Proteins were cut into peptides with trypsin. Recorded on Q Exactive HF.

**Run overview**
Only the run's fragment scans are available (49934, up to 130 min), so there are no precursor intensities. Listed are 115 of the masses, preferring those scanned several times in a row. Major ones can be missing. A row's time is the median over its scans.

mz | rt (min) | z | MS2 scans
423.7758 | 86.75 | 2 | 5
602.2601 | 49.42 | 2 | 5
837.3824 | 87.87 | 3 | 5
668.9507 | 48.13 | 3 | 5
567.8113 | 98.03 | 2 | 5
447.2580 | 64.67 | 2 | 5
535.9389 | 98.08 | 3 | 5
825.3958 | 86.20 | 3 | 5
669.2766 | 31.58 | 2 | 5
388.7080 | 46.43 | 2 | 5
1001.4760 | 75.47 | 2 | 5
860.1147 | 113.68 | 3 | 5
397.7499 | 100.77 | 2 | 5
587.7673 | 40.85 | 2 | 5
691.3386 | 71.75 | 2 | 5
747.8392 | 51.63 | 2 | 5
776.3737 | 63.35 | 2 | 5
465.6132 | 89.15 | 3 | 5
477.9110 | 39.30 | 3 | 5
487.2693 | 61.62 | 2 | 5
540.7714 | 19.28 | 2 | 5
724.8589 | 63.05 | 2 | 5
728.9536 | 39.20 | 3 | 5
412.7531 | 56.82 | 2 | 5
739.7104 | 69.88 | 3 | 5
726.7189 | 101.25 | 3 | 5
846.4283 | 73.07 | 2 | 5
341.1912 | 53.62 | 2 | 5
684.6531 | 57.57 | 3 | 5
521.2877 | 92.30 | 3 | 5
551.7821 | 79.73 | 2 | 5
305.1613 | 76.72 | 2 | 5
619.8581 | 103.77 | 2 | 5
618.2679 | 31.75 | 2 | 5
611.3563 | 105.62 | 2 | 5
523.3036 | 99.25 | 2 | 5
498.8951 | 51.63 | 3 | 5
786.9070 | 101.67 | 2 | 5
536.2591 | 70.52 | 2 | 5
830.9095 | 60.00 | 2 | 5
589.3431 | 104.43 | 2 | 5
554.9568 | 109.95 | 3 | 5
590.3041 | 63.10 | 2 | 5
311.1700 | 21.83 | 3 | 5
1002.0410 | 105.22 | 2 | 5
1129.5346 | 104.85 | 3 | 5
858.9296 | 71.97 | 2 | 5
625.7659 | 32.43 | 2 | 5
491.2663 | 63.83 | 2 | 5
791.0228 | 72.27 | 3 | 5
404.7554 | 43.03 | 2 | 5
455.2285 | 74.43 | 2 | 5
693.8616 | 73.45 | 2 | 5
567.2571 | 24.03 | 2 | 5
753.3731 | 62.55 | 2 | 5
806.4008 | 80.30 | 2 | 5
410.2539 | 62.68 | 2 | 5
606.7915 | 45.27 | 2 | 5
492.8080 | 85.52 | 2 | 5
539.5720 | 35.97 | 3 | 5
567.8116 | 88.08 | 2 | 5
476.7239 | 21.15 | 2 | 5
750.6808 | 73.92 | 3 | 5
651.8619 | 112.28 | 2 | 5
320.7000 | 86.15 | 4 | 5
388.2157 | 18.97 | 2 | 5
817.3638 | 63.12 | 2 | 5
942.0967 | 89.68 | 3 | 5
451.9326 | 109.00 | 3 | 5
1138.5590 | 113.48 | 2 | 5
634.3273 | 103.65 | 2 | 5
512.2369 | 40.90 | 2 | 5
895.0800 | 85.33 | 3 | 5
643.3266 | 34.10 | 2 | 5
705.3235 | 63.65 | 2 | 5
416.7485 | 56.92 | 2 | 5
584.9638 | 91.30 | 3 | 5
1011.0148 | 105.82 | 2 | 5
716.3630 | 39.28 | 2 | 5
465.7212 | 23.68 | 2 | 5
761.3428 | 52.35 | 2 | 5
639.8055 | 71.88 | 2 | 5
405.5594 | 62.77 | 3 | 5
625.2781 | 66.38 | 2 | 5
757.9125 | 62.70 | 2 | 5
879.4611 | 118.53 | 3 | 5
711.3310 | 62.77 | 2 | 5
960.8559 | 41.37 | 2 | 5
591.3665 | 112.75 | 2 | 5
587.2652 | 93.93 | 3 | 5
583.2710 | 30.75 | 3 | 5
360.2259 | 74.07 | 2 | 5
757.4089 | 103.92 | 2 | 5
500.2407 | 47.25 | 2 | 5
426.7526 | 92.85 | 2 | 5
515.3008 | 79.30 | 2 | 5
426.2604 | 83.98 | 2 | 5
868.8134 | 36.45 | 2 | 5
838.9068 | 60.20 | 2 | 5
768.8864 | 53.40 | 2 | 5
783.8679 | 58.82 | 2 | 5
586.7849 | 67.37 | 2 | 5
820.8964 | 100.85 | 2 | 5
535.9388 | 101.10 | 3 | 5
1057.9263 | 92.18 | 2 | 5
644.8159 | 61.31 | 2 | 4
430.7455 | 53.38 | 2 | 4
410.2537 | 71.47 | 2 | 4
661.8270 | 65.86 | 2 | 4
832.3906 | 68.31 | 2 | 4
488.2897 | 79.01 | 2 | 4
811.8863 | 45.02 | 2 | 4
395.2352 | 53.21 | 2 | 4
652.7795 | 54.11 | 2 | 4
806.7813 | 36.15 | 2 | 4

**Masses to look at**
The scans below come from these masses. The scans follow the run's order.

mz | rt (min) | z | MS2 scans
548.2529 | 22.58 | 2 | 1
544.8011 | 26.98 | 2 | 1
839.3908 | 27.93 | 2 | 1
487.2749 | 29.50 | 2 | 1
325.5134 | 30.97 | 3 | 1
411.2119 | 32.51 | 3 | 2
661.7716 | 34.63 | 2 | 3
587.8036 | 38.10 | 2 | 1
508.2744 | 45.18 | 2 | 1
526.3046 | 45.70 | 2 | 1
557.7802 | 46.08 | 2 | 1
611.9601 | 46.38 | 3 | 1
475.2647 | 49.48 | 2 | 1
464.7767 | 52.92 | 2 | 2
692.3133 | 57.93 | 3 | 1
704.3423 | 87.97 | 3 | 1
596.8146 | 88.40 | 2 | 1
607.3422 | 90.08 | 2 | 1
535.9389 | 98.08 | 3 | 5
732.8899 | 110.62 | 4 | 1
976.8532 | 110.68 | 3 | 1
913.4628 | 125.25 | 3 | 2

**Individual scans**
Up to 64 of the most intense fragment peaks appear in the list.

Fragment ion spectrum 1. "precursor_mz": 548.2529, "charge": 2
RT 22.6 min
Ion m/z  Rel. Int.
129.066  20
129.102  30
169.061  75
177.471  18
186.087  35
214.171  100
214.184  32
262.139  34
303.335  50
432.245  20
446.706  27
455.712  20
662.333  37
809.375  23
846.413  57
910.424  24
Rank 1: GQTM[+15.9949]TEAVDK
Confidence in the match: 0.99
Peak annotations: {"y2 +DK": 262.139, "y4 +AV": 432.245, "y6 +TE": 662.333, "y7 +M[+15.9949]": 809.375, "y8 +T": 910.424, "y8++": 455.712, "b2 +GQ": 186.087, "y1-H2O": 129.102, "y8-CH4SO": 846.413, "y8-H2O++": 446.706, "b2-NH3": 169.061}

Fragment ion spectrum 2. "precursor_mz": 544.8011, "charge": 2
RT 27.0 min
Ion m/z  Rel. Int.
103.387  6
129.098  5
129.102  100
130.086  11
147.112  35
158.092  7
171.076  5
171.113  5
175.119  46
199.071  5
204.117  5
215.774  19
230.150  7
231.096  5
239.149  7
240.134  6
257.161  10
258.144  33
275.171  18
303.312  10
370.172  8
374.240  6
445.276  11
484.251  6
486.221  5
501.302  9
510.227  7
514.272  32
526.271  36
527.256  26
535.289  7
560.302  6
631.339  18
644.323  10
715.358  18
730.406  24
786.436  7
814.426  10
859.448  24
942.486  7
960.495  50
Rank 1: KTEVADAVQK
Confidence in the match: 0.99
Peak annotations: {"y1 +K": 147.112, "y2 +Q": 275.171, "y3 +V": 374.240, "y4 +A": 445.276, "y5 +D": 560.302, "y6 +A": 631.339, "y7 +V": 730.406, "y8 +E": 859.448, "y9 +T": 960.495, "b2 +KT": 230.150, "b6": 644.323, "b7 +A": 715.358, "b8 +V": 814.426, "b9 +Q": 942.486, "y1-H2O": 129.102, "y1-NH3": 130.086, "y2-H2O": 257.161, "y2-NH3": 258.144, "a8": 786.436, "internal VA": 171.113, "internal TE": 231.096}

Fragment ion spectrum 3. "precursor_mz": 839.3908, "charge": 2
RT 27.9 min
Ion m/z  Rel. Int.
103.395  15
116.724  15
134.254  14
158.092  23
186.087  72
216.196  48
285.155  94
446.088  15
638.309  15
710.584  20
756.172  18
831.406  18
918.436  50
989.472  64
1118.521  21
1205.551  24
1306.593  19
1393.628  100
Rank 1: NAVSTSEASGQSNQAAR
Confidence in the match: 0.99
Peak annotations: {"y8": 831.406, "y9 +S": 918.436, "y10 +A": 989.472, "y11 +E": 1118.521, "y12 +S": 1205.551, "y13 +T": 1306.593, "y14 +S": 1393.628, "b2 +NA": 186.087, "b3 +V": 285.155, "a2": 158.092}

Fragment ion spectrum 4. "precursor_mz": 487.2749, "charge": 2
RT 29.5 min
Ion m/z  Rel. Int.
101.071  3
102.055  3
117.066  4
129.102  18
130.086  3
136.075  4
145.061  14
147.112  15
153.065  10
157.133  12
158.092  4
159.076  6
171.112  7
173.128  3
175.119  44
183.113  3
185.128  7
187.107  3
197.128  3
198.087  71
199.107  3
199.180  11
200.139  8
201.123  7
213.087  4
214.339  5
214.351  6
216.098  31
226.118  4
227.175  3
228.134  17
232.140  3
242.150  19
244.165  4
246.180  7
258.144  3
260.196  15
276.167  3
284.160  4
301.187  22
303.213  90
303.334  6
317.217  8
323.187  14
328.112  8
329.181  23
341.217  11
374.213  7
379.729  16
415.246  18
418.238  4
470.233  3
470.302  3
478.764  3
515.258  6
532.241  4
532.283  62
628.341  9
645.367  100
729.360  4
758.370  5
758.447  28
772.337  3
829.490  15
Rank 1: GSALINDKR
Confidence in the match: 0.99
Peak annotations: {"y1 +R": 175.119, "y2 +K": 303.213, "y3 +D": 418.238, "y4 +N": 532.283, "y5 +I": 645.367, "y5++": 323.187, "y6 +L": 758.447, "y6++": 379.729, "y7 +A": 829.490, "y7++": 415.246, "b2 +GS": 145.061, "b3 +A": 216.098, "b4 +L": 329.181, "y1-NH3": 158.092, "y4-NH3": 515.258, "y5-NH3": 628.341, "b3-H2O": 198.087, "a2": 117.066, "a4": 301.187, "precursor-NH3++": 478.764, "internal AL-CO": 157.133, "internal SA": 159.076, "internal AL": 185.128, "internal LI-CO": 199.180, "internal IN-CO": 200.139, "internal LI": 227.175, "internal IN": 228.134, "internal LIN": 341.217}

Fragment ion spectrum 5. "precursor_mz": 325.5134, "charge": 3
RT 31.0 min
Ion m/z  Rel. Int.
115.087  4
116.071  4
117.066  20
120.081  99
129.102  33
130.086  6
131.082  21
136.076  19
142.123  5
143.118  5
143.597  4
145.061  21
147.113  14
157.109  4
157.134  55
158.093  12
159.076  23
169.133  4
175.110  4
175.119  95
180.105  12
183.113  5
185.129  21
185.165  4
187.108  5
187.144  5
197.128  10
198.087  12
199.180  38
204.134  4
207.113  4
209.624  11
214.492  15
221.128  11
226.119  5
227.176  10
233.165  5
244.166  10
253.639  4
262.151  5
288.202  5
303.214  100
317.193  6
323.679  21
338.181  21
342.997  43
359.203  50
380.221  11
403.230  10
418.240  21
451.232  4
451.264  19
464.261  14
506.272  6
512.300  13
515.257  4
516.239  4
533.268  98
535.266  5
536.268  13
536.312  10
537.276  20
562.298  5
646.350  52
Relative to scan 4, this peptide measures about 0.98 Da heavier. The peaks in common include that scan's b2, y1, y2 and y3. Shifted by that mass, divided by the ion's charge: scan 4's y4 to 533.268, y5 to 646.350, y5++ to 323.679, y6++ to 380.221.
Rank 1: GSALIN[+0.9840]DKR
Confidence in the match: 0.99
Peak annotations: {"y1 +R": 175.119, "y2 +K": 303.214, "y3 +D": 418.240, "y3++": 209.624, "y4 +N[+0.9840]": 533.268, "y5 +I": 646.350, "y5++": 323.679, "y6++ +L": 380.221, "b2 +GS": 145.061, "y1-H2O": 157.109, "y1-NH3": 158.093, "y2-NH3++": 143.597, "y4-H2O": 515.257, "y4-NH3": 516.239, "b3-H2O": 198.087, "a2": 117.066, "internal SA-CO": 131.082, "internal AL-CO": 157.134, "internal SA": 159.076, "internal AL": 185.129, "internal LI-CO": 199.180, "internal LI": 227.176}

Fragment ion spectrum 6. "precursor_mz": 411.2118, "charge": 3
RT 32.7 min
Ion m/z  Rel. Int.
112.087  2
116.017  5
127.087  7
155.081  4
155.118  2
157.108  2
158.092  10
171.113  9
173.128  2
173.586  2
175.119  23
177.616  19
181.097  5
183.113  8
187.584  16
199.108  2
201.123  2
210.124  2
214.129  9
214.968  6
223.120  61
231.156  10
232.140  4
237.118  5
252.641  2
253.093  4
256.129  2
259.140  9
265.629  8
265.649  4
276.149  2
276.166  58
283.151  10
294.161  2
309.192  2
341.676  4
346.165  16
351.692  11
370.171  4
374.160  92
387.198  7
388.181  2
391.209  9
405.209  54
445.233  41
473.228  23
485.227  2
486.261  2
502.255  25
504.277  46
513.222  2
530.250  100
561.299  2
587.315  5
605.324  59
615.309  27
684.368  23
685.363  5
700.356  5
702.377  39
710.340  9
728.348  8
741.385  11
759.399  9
Rank 1: RGC[+57.0215]VGPTVETR
Confidence in the match: 0.99
Peak annotations: {"y1 +R": 175.119, "y2 +T": 276.166, "y3 +E": 405.209, "y4 +V": 504.277, "y4++": 252.641, "y5 +T": 605.324, "y6 +P": 702.377, "y6++": 351.692, "y7 +G": 759.399, "b2 +RG": 214.129, "b3 +C[+57.0215]": 374.160, "b3++": 187.584, "b4 +V": 473.228, "b4++": 237.118, "b5 +G": 530.250, "b5++": 265.629, "b7 +PT": 728.348, "y1-H2O": 157.108, "y1-NH3": 158.092, "y2-NH3": 259.140, "y3-H2O": 387.198, "y3-NH3": 388.181, "y5-H2O": 587.315, "y5-H2O++": 294.161, "y6-H2O": 684.368, "y7-H2O": 741.385, "b5-NH3": 513.222, "b7-H2O": 710.340, "a3": 346.165, "a4": 445.233, "a5": 502.255, "a7": 700.356, "internal GP-CO": 127.087, "internal GP": 155.081, "internal PT-CO": 171.113, "internal TV-CO": 173.128, "internal PT-H2O": 181.097, "internal TV-H2O": 183.113, "internal PT": 199.108, "internal TV": 201.123, "internal GPT": 256.129, "immonium R-NH3": 112.087}

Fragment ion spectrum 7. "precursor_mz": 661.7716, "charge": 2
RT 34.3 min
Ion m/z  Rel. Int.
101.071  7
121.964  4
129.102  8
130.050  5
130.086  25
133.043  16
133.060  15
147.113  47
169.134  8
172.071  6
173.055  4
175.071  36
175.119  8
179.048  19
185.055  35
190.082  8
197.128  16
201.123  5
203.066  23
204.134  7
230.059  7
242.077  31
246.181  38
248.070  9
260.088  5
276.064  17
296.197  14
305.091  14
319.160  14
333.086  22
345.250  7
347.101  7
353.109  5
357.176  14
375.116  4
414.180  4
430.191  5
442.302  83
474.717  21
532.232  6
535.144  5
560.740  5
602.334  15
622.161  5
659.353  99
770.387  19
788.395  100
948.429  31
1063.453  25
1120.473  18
Rank 1: none found
Part of the spectrum fits: DSGNC[+57.0215]EGC[+57.0215]PVVK, charge 2, m/z 661.28; its peaks: y1 147.113, b2 203.066, y2 246.181, b3 260.088, y3 345.250, y4 442.302, y5 602.334, y6 659.353, y7 788.395, y8 948.429

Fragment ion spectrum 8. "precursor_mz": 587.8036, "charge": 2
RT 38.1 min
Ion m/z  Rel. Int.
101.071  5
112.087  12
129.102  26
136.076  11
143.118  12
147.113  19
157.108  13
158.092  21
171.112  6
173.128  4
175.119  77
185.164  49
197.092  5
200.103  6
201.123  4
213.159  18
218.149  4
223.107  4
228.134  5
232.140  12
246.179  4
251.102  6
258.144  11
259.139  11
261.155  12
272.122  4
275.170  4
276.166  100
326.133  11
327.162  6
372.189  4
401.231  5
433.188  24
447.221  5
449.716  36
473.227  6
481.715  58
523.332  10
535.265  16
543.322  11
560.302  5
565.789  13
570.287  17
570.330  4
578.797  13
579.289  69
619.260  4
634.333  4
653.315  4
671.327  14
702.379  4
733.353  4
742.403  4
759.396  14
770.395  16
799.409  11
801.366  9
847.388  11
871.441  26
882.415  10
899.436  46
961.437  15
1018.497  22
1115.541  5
Compared with scan 6, the neutral mass is about 57.02 Da lighter. Recurring here: that scan's y1, y2, y6 and y7. Shifted by that mass: that scan's b5 to 473.227, b7 to 671.327.
Rank 1: RGCVGPTVETR
Confidence in the match: 0.99
Peak annotations: {"y1 +R": 175.119, "y2 +T": 276.166, "y6": 702.379, "y7 +G": 759.396, "y10 +GCV": 1018.497, "b5": 473.227, "b7 +PT": 671.327, "b8 +V": 770.395, "b9 +E": 899.436, "y1-H2O": 157.108, "y1-NH3": 158.092, "y2-NH3": 259.139, "b7-H2O": 653.315, "b7-H2O++": 327.162, "b9-NH3": 882.415, "a8": 742.403, "a9": 871.441, "precursor-H2O++": 578.797, "precursor-NH3++": 579.289, "internal TV-CO": 173.128, "internal TV": 201.123, "immonium R-NH3": 112.087}

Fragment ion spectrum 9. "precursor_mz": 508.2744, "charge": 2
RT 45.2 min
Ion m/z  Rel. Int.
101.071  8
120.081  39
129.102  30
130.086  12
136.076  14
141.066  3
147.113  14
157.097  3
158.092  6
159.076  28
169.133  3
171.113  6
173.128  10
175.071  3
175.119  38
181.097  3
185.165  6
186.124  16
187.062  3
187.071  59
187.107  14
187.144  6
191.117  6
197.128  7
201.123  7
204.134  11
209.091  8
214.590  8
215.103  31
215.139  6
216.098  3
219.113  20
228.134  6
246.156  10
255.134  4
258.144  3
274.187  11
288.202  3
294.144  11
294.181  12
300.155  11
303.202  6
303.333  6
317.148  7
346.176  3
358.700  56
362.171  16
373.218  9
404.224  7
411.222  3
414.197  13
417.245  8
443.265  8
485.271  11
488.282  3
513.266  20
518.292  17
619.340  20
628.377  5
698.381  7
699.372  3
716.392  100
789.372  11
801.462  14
Rank 1: DALPTTNVGK
Confidence in the match: 0.99
Peak annotations: {"y1 +K": 147.113, "y2 +G": 204.134, "y3 +V": 303.202, "y4 +N": 417.245, "y5 +T": 518.292, "y6 +T": 619.340, "y7 +P": 716.392, "y7++": 358.700, "b2 +DA": 187.071, "b3 +L": 300.155, "y1-H2O": 129.102, "y1-NH3": 130.086, "y2-H2O": 186.124, "y2-NH3": 187.107, "y7-H2O": 698.381, "y7-NH3": 699.372, "a2": 159.076, "internal VG": 157.097, "internal TN": 216.098, "internal PTTN": 414.197, "internal PTTNV": 513.266}

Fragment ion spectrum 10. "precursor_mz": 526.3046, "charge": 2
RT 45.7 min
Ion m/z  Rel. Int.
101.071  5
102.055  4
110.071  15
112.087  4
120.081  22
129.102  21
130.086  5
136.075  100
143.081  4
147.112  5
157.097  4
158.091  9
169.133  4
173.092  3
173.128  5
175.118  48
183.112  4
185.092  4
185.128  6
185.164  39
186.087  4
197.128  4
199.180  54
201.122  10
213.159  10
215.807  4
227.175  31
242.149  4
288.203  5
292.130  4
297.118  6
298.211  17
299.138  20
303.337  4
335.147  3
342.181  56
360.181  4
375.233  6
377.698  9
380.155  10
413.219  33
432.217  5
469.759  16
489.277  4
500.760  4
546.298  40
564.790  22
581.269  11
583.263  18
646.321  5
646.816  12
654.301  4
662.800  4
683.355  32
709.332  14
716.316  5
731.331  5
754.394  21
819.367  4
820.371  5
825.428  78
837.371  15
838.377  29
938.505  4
Rank 1: IIAAHGNSLR
Confidence in the match: 0.99
Peak annotations: {"y1 +R": 175.118, "y2 +L": 288.203, "y3 +S": 375.233, "y4 +N": 489.277, "y5 +G": 546.298, "y6 +H": 683.355, "y6++": 342.181, "y7 +A": 754.394, "y7++": 377.698, "y8 +A": 825.428, "y8++": 413.219, "y9 +I": 938.505, "y9++": 469.759, "b2 +II": 227.175, "b3 +A": 298.211, "y1-NH3": 158.091, "a2": 199.180, "internal AA": 143.081, "internal SL-CO": 173.128, "internal SL-H2O": 183.112, "internal IA": 185.128, "internal SL": 201.122, "immonium H": 110.071, "immonium R-NH3": 112.087}

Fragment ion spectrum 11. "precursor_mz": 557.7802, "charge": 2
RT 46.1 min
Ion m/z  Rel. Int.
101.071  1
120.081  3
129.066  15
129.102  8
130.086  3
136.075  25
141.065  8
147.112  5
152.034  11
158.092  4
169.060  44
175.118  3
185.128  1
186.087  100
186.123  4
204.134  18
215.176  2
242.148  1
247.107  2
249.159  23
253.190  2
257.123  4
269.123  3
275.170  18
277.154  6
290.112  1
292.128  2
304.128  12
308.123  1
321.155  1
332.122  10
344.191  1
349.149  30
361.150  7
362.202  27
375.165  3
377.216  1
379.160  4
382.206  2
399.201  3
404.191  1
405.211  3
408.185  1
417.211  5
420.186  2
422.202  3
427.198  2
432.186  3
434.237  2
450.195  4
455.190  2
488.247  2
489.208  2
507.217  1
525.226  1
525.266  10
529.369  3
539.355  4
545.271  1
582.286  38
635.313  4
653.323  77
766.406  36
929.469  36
Rank 1: GQYIAGYSAGK
Confidence in the match: 0.99
Peak annotations: {"y1 +K": 147.112, "y2 +G": 204.134, "y3 +A": 275.170, "y4 +S": 362.202, "y5 +Y": 525.266, "y6 +G": 582.286, "y7 +A": 653.323, "y8 +I": 766.406, "y9 +Y": 929.469, "b2 +GQ": 186.087, "b3 +Y": 349.149, "y1-H2O": 129.102, "y1-NH3": 130.086, "y2-H2O": 186.123, "y4-H2O": 344.191, "y7-H2O": 635.313, "b2-NH3": 169.060, "b3-NH3": 332.122, "a2": 158.092, "a3": 321.155, "internal AG": 129.066, "internal IA": 185.128, "internal IAG": 242.148, "internal YI-CO": 249.159, "internal YI": 277.154, "internal GYS-H2O": 290.112, "internal QY": 292.128, "internal GYS": 308.123, "internal AGYS": 379.160, "internal QYI": 405.211, "immonium Q": 101.071, "immonium Y": 136.075}

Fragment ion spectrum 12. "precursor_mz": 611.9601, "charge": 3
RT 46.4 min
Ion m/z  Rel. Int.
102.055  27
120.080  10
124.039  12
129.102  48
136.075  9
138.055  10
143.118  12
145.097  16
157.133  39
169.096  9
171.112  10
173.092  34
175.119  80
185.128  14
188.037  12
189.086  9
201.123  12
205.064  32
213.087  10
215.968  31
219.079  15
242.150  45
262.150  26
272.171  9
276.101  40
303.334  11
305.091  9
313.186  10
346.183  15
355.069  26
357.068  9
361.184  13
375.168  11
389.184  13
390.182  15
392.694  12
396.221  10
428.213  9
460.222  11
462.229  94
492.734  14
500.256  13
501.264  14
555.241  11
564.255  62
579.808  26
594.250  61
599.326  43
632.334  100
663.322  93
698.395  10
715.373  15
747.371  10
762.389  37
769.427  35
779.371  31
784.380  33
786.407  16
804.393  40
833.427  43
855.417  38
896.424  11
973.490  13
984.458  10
Rank 1: TAEKAPDAAEAM[+15.9949]GITADR
Confidence in the match: 0.99
Peak annotations: {"y1 +R": 175.119, "y3 +AD": 361.184, "y4 +T": 462.229, "y6 +GI": 632.334, "y7 +M[+15.9949]": 779.371, "b2 +TA": 173.092, "b5 +EKA": 501.264, "b8 +PDA": 784.380, "b8++": 392.694, "b9 +A": 855.417, "b9++": 428.213, "b10 +E": 984.458, "b10++": 492.734, "y7-CH4SO": 715.373, "y8-CH4SO": 786.407, "a2": 145.097, "internal AM[+15.9949]G": 276.101, "internal AM[+15.9949]GI": 389.184, "internal PDAAEA": 555.241, "immonium E": 102.055}

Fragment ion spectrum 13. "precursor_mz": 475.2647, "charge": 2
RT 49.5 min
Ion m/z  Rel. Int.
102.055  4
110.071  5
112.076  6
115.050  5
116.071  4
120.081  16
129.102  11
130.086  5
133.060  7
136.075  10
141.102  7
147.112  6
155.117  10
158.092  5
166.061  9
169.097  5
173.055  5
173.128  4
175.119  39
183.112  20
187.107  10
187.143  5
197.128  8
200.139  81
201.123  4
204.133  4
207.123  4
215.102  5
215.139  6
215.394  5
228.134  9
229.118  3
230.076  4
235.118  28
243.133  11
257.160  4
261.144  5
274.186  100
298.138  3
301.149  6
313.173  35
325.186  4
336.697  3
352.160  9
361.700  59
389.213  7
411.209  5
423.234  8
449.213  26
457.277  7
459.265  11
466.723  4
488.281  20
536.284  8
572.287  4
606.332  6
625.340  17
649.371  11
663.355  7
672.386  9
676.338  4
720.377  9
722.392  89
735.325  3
Rank 1: NLPHVDVR
Confidence in the match: 0.99
Peak annotations: {"y1 +R": 175.119, "y2 +V": 274.186, "y3 +D": 389.213, "y4 +V": 488.281, "y5 +H": 625.340, "y5++": 313.173, "y6 +P": 722.392, "y6++": 361.700, "b2 +NL": 228.134, "b3 +P": 325.186, "b6 +HVD": 676.338, "y1-NH3": 158.092, "y2-NH3": 257.160, "a2": 200.139, "internal VD-CO": 187.107, "internal PH-CO": 207.123, "internal VD": 215.102, "internal PH": 235.118, "internal HVD": 352.160, "internal PHVD": 449.213, "immonium H": 110.071}

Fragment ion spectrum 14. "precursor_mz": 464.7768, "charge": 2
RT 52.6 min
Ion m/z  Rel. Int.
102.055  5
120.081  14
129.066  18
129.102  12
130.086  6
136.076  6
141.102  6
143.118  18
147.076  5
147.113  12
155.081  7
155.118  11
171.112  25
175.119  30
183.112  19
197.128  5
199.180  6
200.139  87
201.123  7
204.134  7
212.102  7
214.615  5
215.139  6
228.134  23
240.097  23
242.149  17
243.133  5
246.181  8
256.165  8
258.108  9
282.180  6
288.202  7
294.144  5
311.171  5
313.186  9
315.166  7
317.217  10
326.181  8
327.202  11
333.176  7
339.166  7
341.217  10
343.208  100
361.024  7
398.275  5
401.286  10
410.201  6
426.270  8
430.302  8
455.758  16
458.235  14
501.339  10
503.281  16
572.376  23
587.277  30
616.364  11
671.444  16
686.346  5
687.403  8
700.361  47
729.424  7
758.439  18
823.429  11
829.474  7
Rank 1: VAAAIGLEGK
Confidence in the match: 0.99
Peak annotations: {"y1 +K": 147.113, "y2 +G": 204.134, "y3 +E": 333.176, "y5 +GL": 503.281, "y6 +I": 616.364, "y7 +A": 687.403, "y8 +A": 758.439, "y9 +A": 829.474, "b2 +VA": 171.112, "b3 +A": 242.149, "b4 +A": 313.186, "b5 +I": 426.270, "y1-H2O": 129.102, "y1-NH3": 130.086, "y3-H2O": 315.166, "a2": 143.118, "a5": 398.275, "immonium E": 102.055}
Likely also present: NLLEDPAR, charge 2, m/z 464.25; its peaks: y1 175.119, b2 228.134, b3 341.217, y3 343.208, y4 458.235, y5 587.277, y6 700.361

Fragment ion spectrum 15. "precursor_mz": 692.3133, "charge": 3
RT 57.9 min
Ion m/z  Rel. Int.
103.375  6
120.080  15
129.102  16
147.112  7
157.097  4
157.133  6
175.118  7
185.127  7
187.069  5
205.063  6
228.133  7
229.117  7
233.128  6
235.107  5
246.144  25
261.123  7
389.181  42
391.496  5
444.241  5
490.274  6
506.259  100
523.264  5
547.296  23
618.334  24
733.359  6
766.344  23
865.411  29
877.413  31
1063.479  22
Rank 1: ANSHIDGAVM[+15.9949]GEGSDAGPFAR
Confidence in the match: 0.99
Peak annotations: {"y1 +R": 175.118, "y4 +PFA": 490.274, "y5 +G": 547.296, "y6 +A": 618.334, "y7 +D": 733.359, "y9 +GS": 877.413, "y11 +GE": 1063.479, "b5": 523.264, "b8 +DGA": 766.344, "b9 +V": 865.411, "internal GE": 187.069, "internal M[+15.9949]G": 205.063, "internal GAV": 228.133, "internal ID": 229.117, "immonium F": 120.080}

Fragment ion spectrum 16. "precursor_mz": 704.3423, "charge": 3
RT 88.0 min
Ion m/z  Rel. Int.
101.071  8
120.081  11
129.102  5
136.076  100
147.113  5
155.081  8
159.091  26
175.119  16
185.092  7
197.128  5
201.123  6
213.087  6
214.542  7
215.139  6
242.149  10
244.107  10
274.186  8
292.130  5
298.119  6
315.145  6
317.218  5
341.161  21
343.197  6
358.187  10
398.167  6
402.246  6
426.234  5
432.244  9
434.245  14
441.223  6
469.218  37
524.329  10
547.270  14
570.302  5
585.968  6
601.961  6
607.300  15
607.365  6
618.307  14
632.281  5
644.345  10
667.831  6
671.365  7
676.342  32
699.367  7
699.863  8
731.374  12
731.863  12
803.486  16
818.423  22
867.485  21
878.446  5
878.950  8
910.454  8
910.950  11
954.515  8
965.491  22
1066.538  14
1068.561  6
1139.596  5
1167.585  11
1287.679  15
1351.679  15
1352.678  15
Rank 1: GAYPGWQPDANSPVM[+15.9949]HLVR
Confidence in the match: 0.99
Peak annotations: {"y1 +R": 175.119, "y2 +V": 274.186, "y4 +HL": 524.329, "y5 +M[+15.9949]": 671.365, "y7 +PV": 867.485, "y7++": 434.245, "y8 +S": 954.515, "y9 +N": 1068.561, "y10 +A": 1139.596, "y10++": 570.302, "y12 +PD": 1351.679, "y12++": 676.342, "y16++": 910.454, "y16+++": 607.300, "b3 +GAY": 292.130, "b6 +PGW": 632.281, "y5-CH4SO": 607.365, "y7-CH4SO": 803.486, "y7-CH4SO++": 402.246, "y12-CH4SO": 1287.679, "y12-CH4SO++": 644.345, "y12-NH3++": 667.831, "y13-NH3++": 731.863, "y16-CH4SO++": 878.446, "a2": 101.071, "internal PG": 155.081, "internal SP": 185.092, "internal PV": 197.128, "internal PD": 213.087, "internal GW": 244.107, "internal WQ": 315.145, "internal PGW": 341.161, "internal PDAN": 398.167, "internal PGWQ": 469.218, "immonium Y": 136.076, "immonium W": 159.091, "y16-CH4SO++ isotope": 878.950, "y16++ isotope": 910.950, "y12 isotope": 1352.678}

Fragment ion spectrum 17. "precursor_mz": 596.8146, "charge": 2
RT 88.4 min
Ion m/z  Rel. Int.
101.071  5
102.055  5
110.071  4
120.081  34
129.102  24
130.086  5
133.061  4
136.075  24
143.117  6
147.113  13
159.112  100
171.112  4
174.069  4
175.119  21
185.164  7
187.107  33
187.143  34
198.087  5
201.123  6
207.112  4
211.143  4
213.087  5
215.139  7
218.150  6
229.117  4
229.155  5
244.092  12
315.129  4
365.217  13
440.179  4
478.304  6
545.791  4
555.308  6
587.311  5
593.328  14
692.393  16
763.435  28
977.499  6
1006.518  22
Rank 1: SVDQAVDLFAK
Confidence in the match: 0.99
Peak annotations: {"y1 +K": 147.113, "y2 +A": 218.150, "y3 +F": 365.217, "y4 +L": 478.304, "y5 +D": 593.328, "y6 +V": 692.393, "y7 +A": 763.435, "y9 +DQ": 1006.518, "b2 +SV": 187.107, "y1-H2O": 129.102, "y1-NH3": 130.086, "y2-NH3": 201.123, "a2": 159.112, "internal AV-CO": 143.117, "internal AV": 171.112, "internal DL": 229.117, "internal DQ": 244.092, "internal DQA": 315.129, "immonium Q": 101.071, "immonium F": 120.081}

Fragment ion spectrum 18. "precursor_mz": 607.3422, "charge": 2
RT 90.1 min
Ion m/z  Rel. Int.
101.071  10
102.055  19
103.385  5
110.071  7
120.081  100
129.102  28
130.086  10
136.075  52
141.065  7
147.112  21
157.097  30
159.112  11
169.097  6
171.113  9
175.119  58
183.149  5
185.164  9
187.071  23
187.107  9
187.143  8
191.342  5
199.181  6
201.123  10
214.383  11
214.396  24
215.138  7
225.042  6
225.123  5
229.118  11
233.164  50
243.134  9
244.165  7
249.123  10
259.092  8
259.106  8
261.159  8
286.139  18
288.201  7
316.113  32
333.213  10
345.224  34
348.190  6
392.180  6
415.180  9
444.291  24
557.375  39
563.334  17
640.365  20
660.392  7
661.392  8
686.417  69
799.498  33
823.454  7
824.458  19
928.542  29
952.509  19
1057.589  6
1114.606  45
Rank 1: VGEEIEIVGIR
Confidence in the match: 0.99
Peak annotations: {"y1 +R": 175.119, "y2 +I": 288.201, "y3 +G": 345.224, "y4 +V": 444.291, "y5 +I": 557.375, "y6 +E": 686.417, "y7 +I": 799.498, "y8 +E": 928.542, "y9 +E": 1057.589, "y10 +G": 1114.606, "b2 +VG": 157.097, "b3 +E": 286.139, "b4 +E": 415.180, "a2": 129.102, "internal GEE": 316.113, "immonium E": 102.055}

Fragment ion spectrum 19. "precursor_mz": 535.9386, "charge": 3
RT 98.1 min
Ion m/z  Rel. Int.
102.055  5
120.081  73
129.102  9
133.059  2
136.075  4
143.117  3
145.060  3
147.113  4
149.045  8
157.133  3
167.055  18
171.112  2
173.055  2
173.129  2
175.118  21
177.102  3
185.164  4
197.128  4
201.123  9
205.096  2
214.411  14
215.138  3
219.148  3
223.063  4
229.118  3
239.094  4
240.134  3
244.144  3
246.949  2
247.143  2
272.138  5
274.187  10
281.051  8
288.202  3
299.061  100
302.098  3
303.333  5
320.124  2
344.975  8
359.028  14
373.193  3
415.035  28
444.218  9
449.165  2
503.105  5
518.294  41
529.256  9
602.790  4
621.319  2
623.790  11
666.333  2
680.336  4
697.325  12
Rank 1: no confident match

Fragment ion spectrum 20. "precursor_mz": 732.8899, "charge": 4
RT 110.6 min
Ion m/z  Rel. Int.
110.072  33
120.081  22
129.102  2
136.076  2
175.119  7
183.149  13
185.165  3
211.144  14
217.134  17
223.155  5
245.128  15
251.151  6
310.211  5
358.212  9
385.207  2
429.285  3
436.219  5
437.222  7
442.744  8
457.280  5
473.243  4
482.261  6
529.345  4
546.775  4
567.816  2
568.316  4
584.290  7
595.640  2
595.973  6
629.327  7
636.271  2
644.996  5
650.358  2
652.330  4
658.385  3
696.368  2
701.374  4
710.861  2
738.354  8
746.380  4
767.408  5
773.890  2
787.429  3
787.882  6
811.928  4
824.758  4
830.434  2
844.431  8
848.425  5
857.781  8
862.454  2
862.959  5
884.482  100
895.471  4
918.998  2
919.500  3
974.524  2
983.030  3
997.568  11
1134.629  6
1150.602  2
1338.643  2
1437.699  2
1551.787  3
Rank 1: FPLVGDPTHQLTNAFGVHIPEEGLALR
Confidence in the match: 0.99
Peak annotations: {"y1 +R": 175.119, "y5": 529.345, "y6 +E": 658.385, "y7 +E": 787.429, "y8 +P": 884.482, "y8++": 442.744, "y9 +I": 997.568, "y10 +H": 1134.629, "y10++": 567.816, "y15++": 811.928, "y16++ +T": 862.454, "y17++ +L": 918.998, "y18++ +Q": 983.030, "y19+++ +H": 701.374, "y21++ +PT": 1150.602, "y21+++": 767.408, "y23+++ +GD": 824.758, "y24+++ +V": 857.781, "y25+++ +L": 895.471, "b2 +FP": 245.128, "b3 +L": 358.212, "b4 +V": 457.280, "b6 +GD": 629.327, "b10++": 546.775, "b13++ +LTN": 710.861, "b14++ +A": 746.380, "b16++ +FG": 848.425, "y18-NH3++": 974.524, "a2": 217.134, "a4": 429.285, "internal PL-CO": 183.149, "internal PL": 211.144, "internal HI-CO": 223.155, "internal HI": 251.151, "internal PLV": 310.211, "internal LVGD": 385.207, "internal PLVGD": 482.261, "immonium H": 110.072, "immonium F": 120.081, "y17++ isotope": 919.500}

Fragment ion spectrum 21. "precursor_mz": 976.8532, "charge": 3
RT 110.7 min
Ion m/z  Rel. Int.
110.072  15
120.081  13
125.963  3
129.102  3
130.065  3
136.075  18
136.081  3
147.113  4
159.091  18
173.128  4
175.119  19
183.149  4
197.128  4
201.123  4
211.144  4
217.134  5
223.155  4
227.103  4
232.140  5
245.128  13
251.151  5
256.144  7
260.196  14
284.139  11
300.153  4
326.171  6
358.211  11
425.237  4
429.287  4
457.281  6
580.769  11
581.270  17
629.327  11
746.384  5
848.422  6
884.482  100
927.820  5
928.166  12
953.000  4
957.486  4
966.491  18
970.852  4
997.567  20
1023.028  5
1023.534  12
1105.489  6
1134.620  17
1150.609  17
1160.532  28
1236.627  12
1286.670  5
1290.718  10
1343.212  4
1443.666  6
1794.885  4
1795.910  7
The same neutral mass as scan 20, at another charge and at about the same time. Recurring here: that scan's b6, b14++, b16++, y1, y8, y9, y10 and y21++.
Rank 1: FPLVGDPTHQLTNAFGVHIPEEGLALR
Confidence in the match: 0.90
Peak annotations: {"y1 +R": 175.119, "y8": 884.482, "y9 +I": 997.567, "y10 +H": 1134.620, "y12 +GV": 1290.718, "y21++": 1150.609, "y23++ +GD": 1236.627, "y26+++ +PLV": 927.820, "b2 +FP": 245.128, "b3 +L": 358.211, "b4 +V": 457.281, "b6 +GD": 629.327, "b14++": 746.384, "b16++ +FG": 848.422, "b18++ +VH": 966.491, "b19++ +I": 1023.028, "b18-H2O++": 957.486, "a2": 217.134, "a4": 429.287, "precursor-H2O+++": 970.852, "internal PL-CO": 183.149, "internal PL": 211.144, "internal HI-CO": 223.155, "internal PE": 227.103, "internal HI": 251.151, "internal EGL": 300.153, "immonium H": 110.072, "immonium F": 120.081, "b19++ isotope": 1023.534}

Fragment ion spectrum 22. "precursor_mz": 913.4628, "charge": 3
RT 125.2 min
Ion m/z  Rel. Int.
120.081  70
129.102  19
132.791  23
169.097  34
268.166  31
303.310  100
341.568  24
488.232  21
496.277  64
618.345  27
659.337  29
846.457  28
Rank 1: LDPAVYPIQDDQEFFLEVLQETK at M+1
Confidence in the match: 0.60
Other possibilities: something else, 0.40
Peak annotations: {"y5": 618.345, "y7 +EV": 846.457, "b5": 496.277, "b6 +Y": 659.337, "y1-H2O": 129.102, "y4-NH3": 488.232, "internal PA": 169.097, "internal PAV": 268.166, "immonium F": 120.081}

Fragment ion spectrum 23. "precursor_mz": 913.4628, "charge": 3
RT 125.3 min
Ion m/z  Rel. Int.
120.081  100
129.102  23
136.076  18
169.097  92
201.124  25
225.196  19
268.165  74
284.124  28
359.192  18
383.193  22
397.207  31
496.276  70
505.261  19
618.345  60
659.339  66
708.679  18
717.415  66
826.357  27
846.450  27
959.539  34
Rank 1: LDPAVYPIQDDQEFFLEVLQETK at M+1
Confidence in the match: 0.90
Peak annotations: {"y4": 505.261, "y5 +L": 618.345, "y6 +V": 717.415, "y7 +E": 846.450, "y8 +L": 959.539, "b4": 397.207, "b5 +V": 496.276, "b6 +Y": 659.339, "y1-H2O": 129.102, "y3-H2O": 359.192, "a2": 201.124, "internal PA": 169.097, "internal PAV": 268.165, "internal DPA": 284.124, "internal DPAV": 383.193, "immonium F": 120.081, "immonium Y": 136.076}

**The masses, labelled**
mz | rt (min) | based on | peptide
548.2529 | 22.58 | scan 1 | GQTM[+15.9949]TEAVDK
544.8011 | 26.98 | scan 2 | KTEVADAVQK
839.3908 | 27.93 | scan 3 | NAVSTSEASGQSNQAAR
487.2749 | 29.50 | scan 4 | GSALINDKR
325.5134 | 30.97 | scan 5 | GSALIN[+0.9840]DKR
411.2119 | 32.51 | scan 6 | RGC[+57.0215]VGPTVETR
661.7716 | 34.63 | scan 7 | unlabelled
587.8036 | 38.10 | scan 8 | RGCVGPTVETR
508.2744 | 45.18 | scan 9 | DALPTTNVGK
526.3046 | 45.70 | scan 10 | IIAAHGNSLR
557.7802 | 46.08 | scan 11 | GQYIAGYSAGK
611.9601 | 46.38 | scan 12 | TAEKAPDAAEAM[+15.9949]GITADR
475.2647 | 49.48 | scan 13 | NLPHVDVR
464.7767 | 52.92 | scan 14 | VAAAIGLEGK
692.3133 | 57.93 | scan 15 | ANSHIDGAVM[+15.9949]GEGSDAGPFAR
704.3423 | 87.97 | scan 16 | GAYPGWQPDANSPVM[+15.9949]HLVR
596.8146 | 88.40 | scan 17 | SVDQAVDLFAK
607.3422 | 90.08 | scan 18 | VGEEIEIVGIR
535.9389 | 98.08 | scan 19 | unlabelled
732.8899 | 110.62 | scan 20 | FPLVGDPTHQLTNAFGVHIPEEGLALR
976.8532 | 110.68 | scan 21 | FPLVGDPTHQLTNAFGVHIPEEGLALR
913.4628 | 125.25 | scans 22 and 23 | LDPAVYPIQDDQEFFLEVLQETK at M+1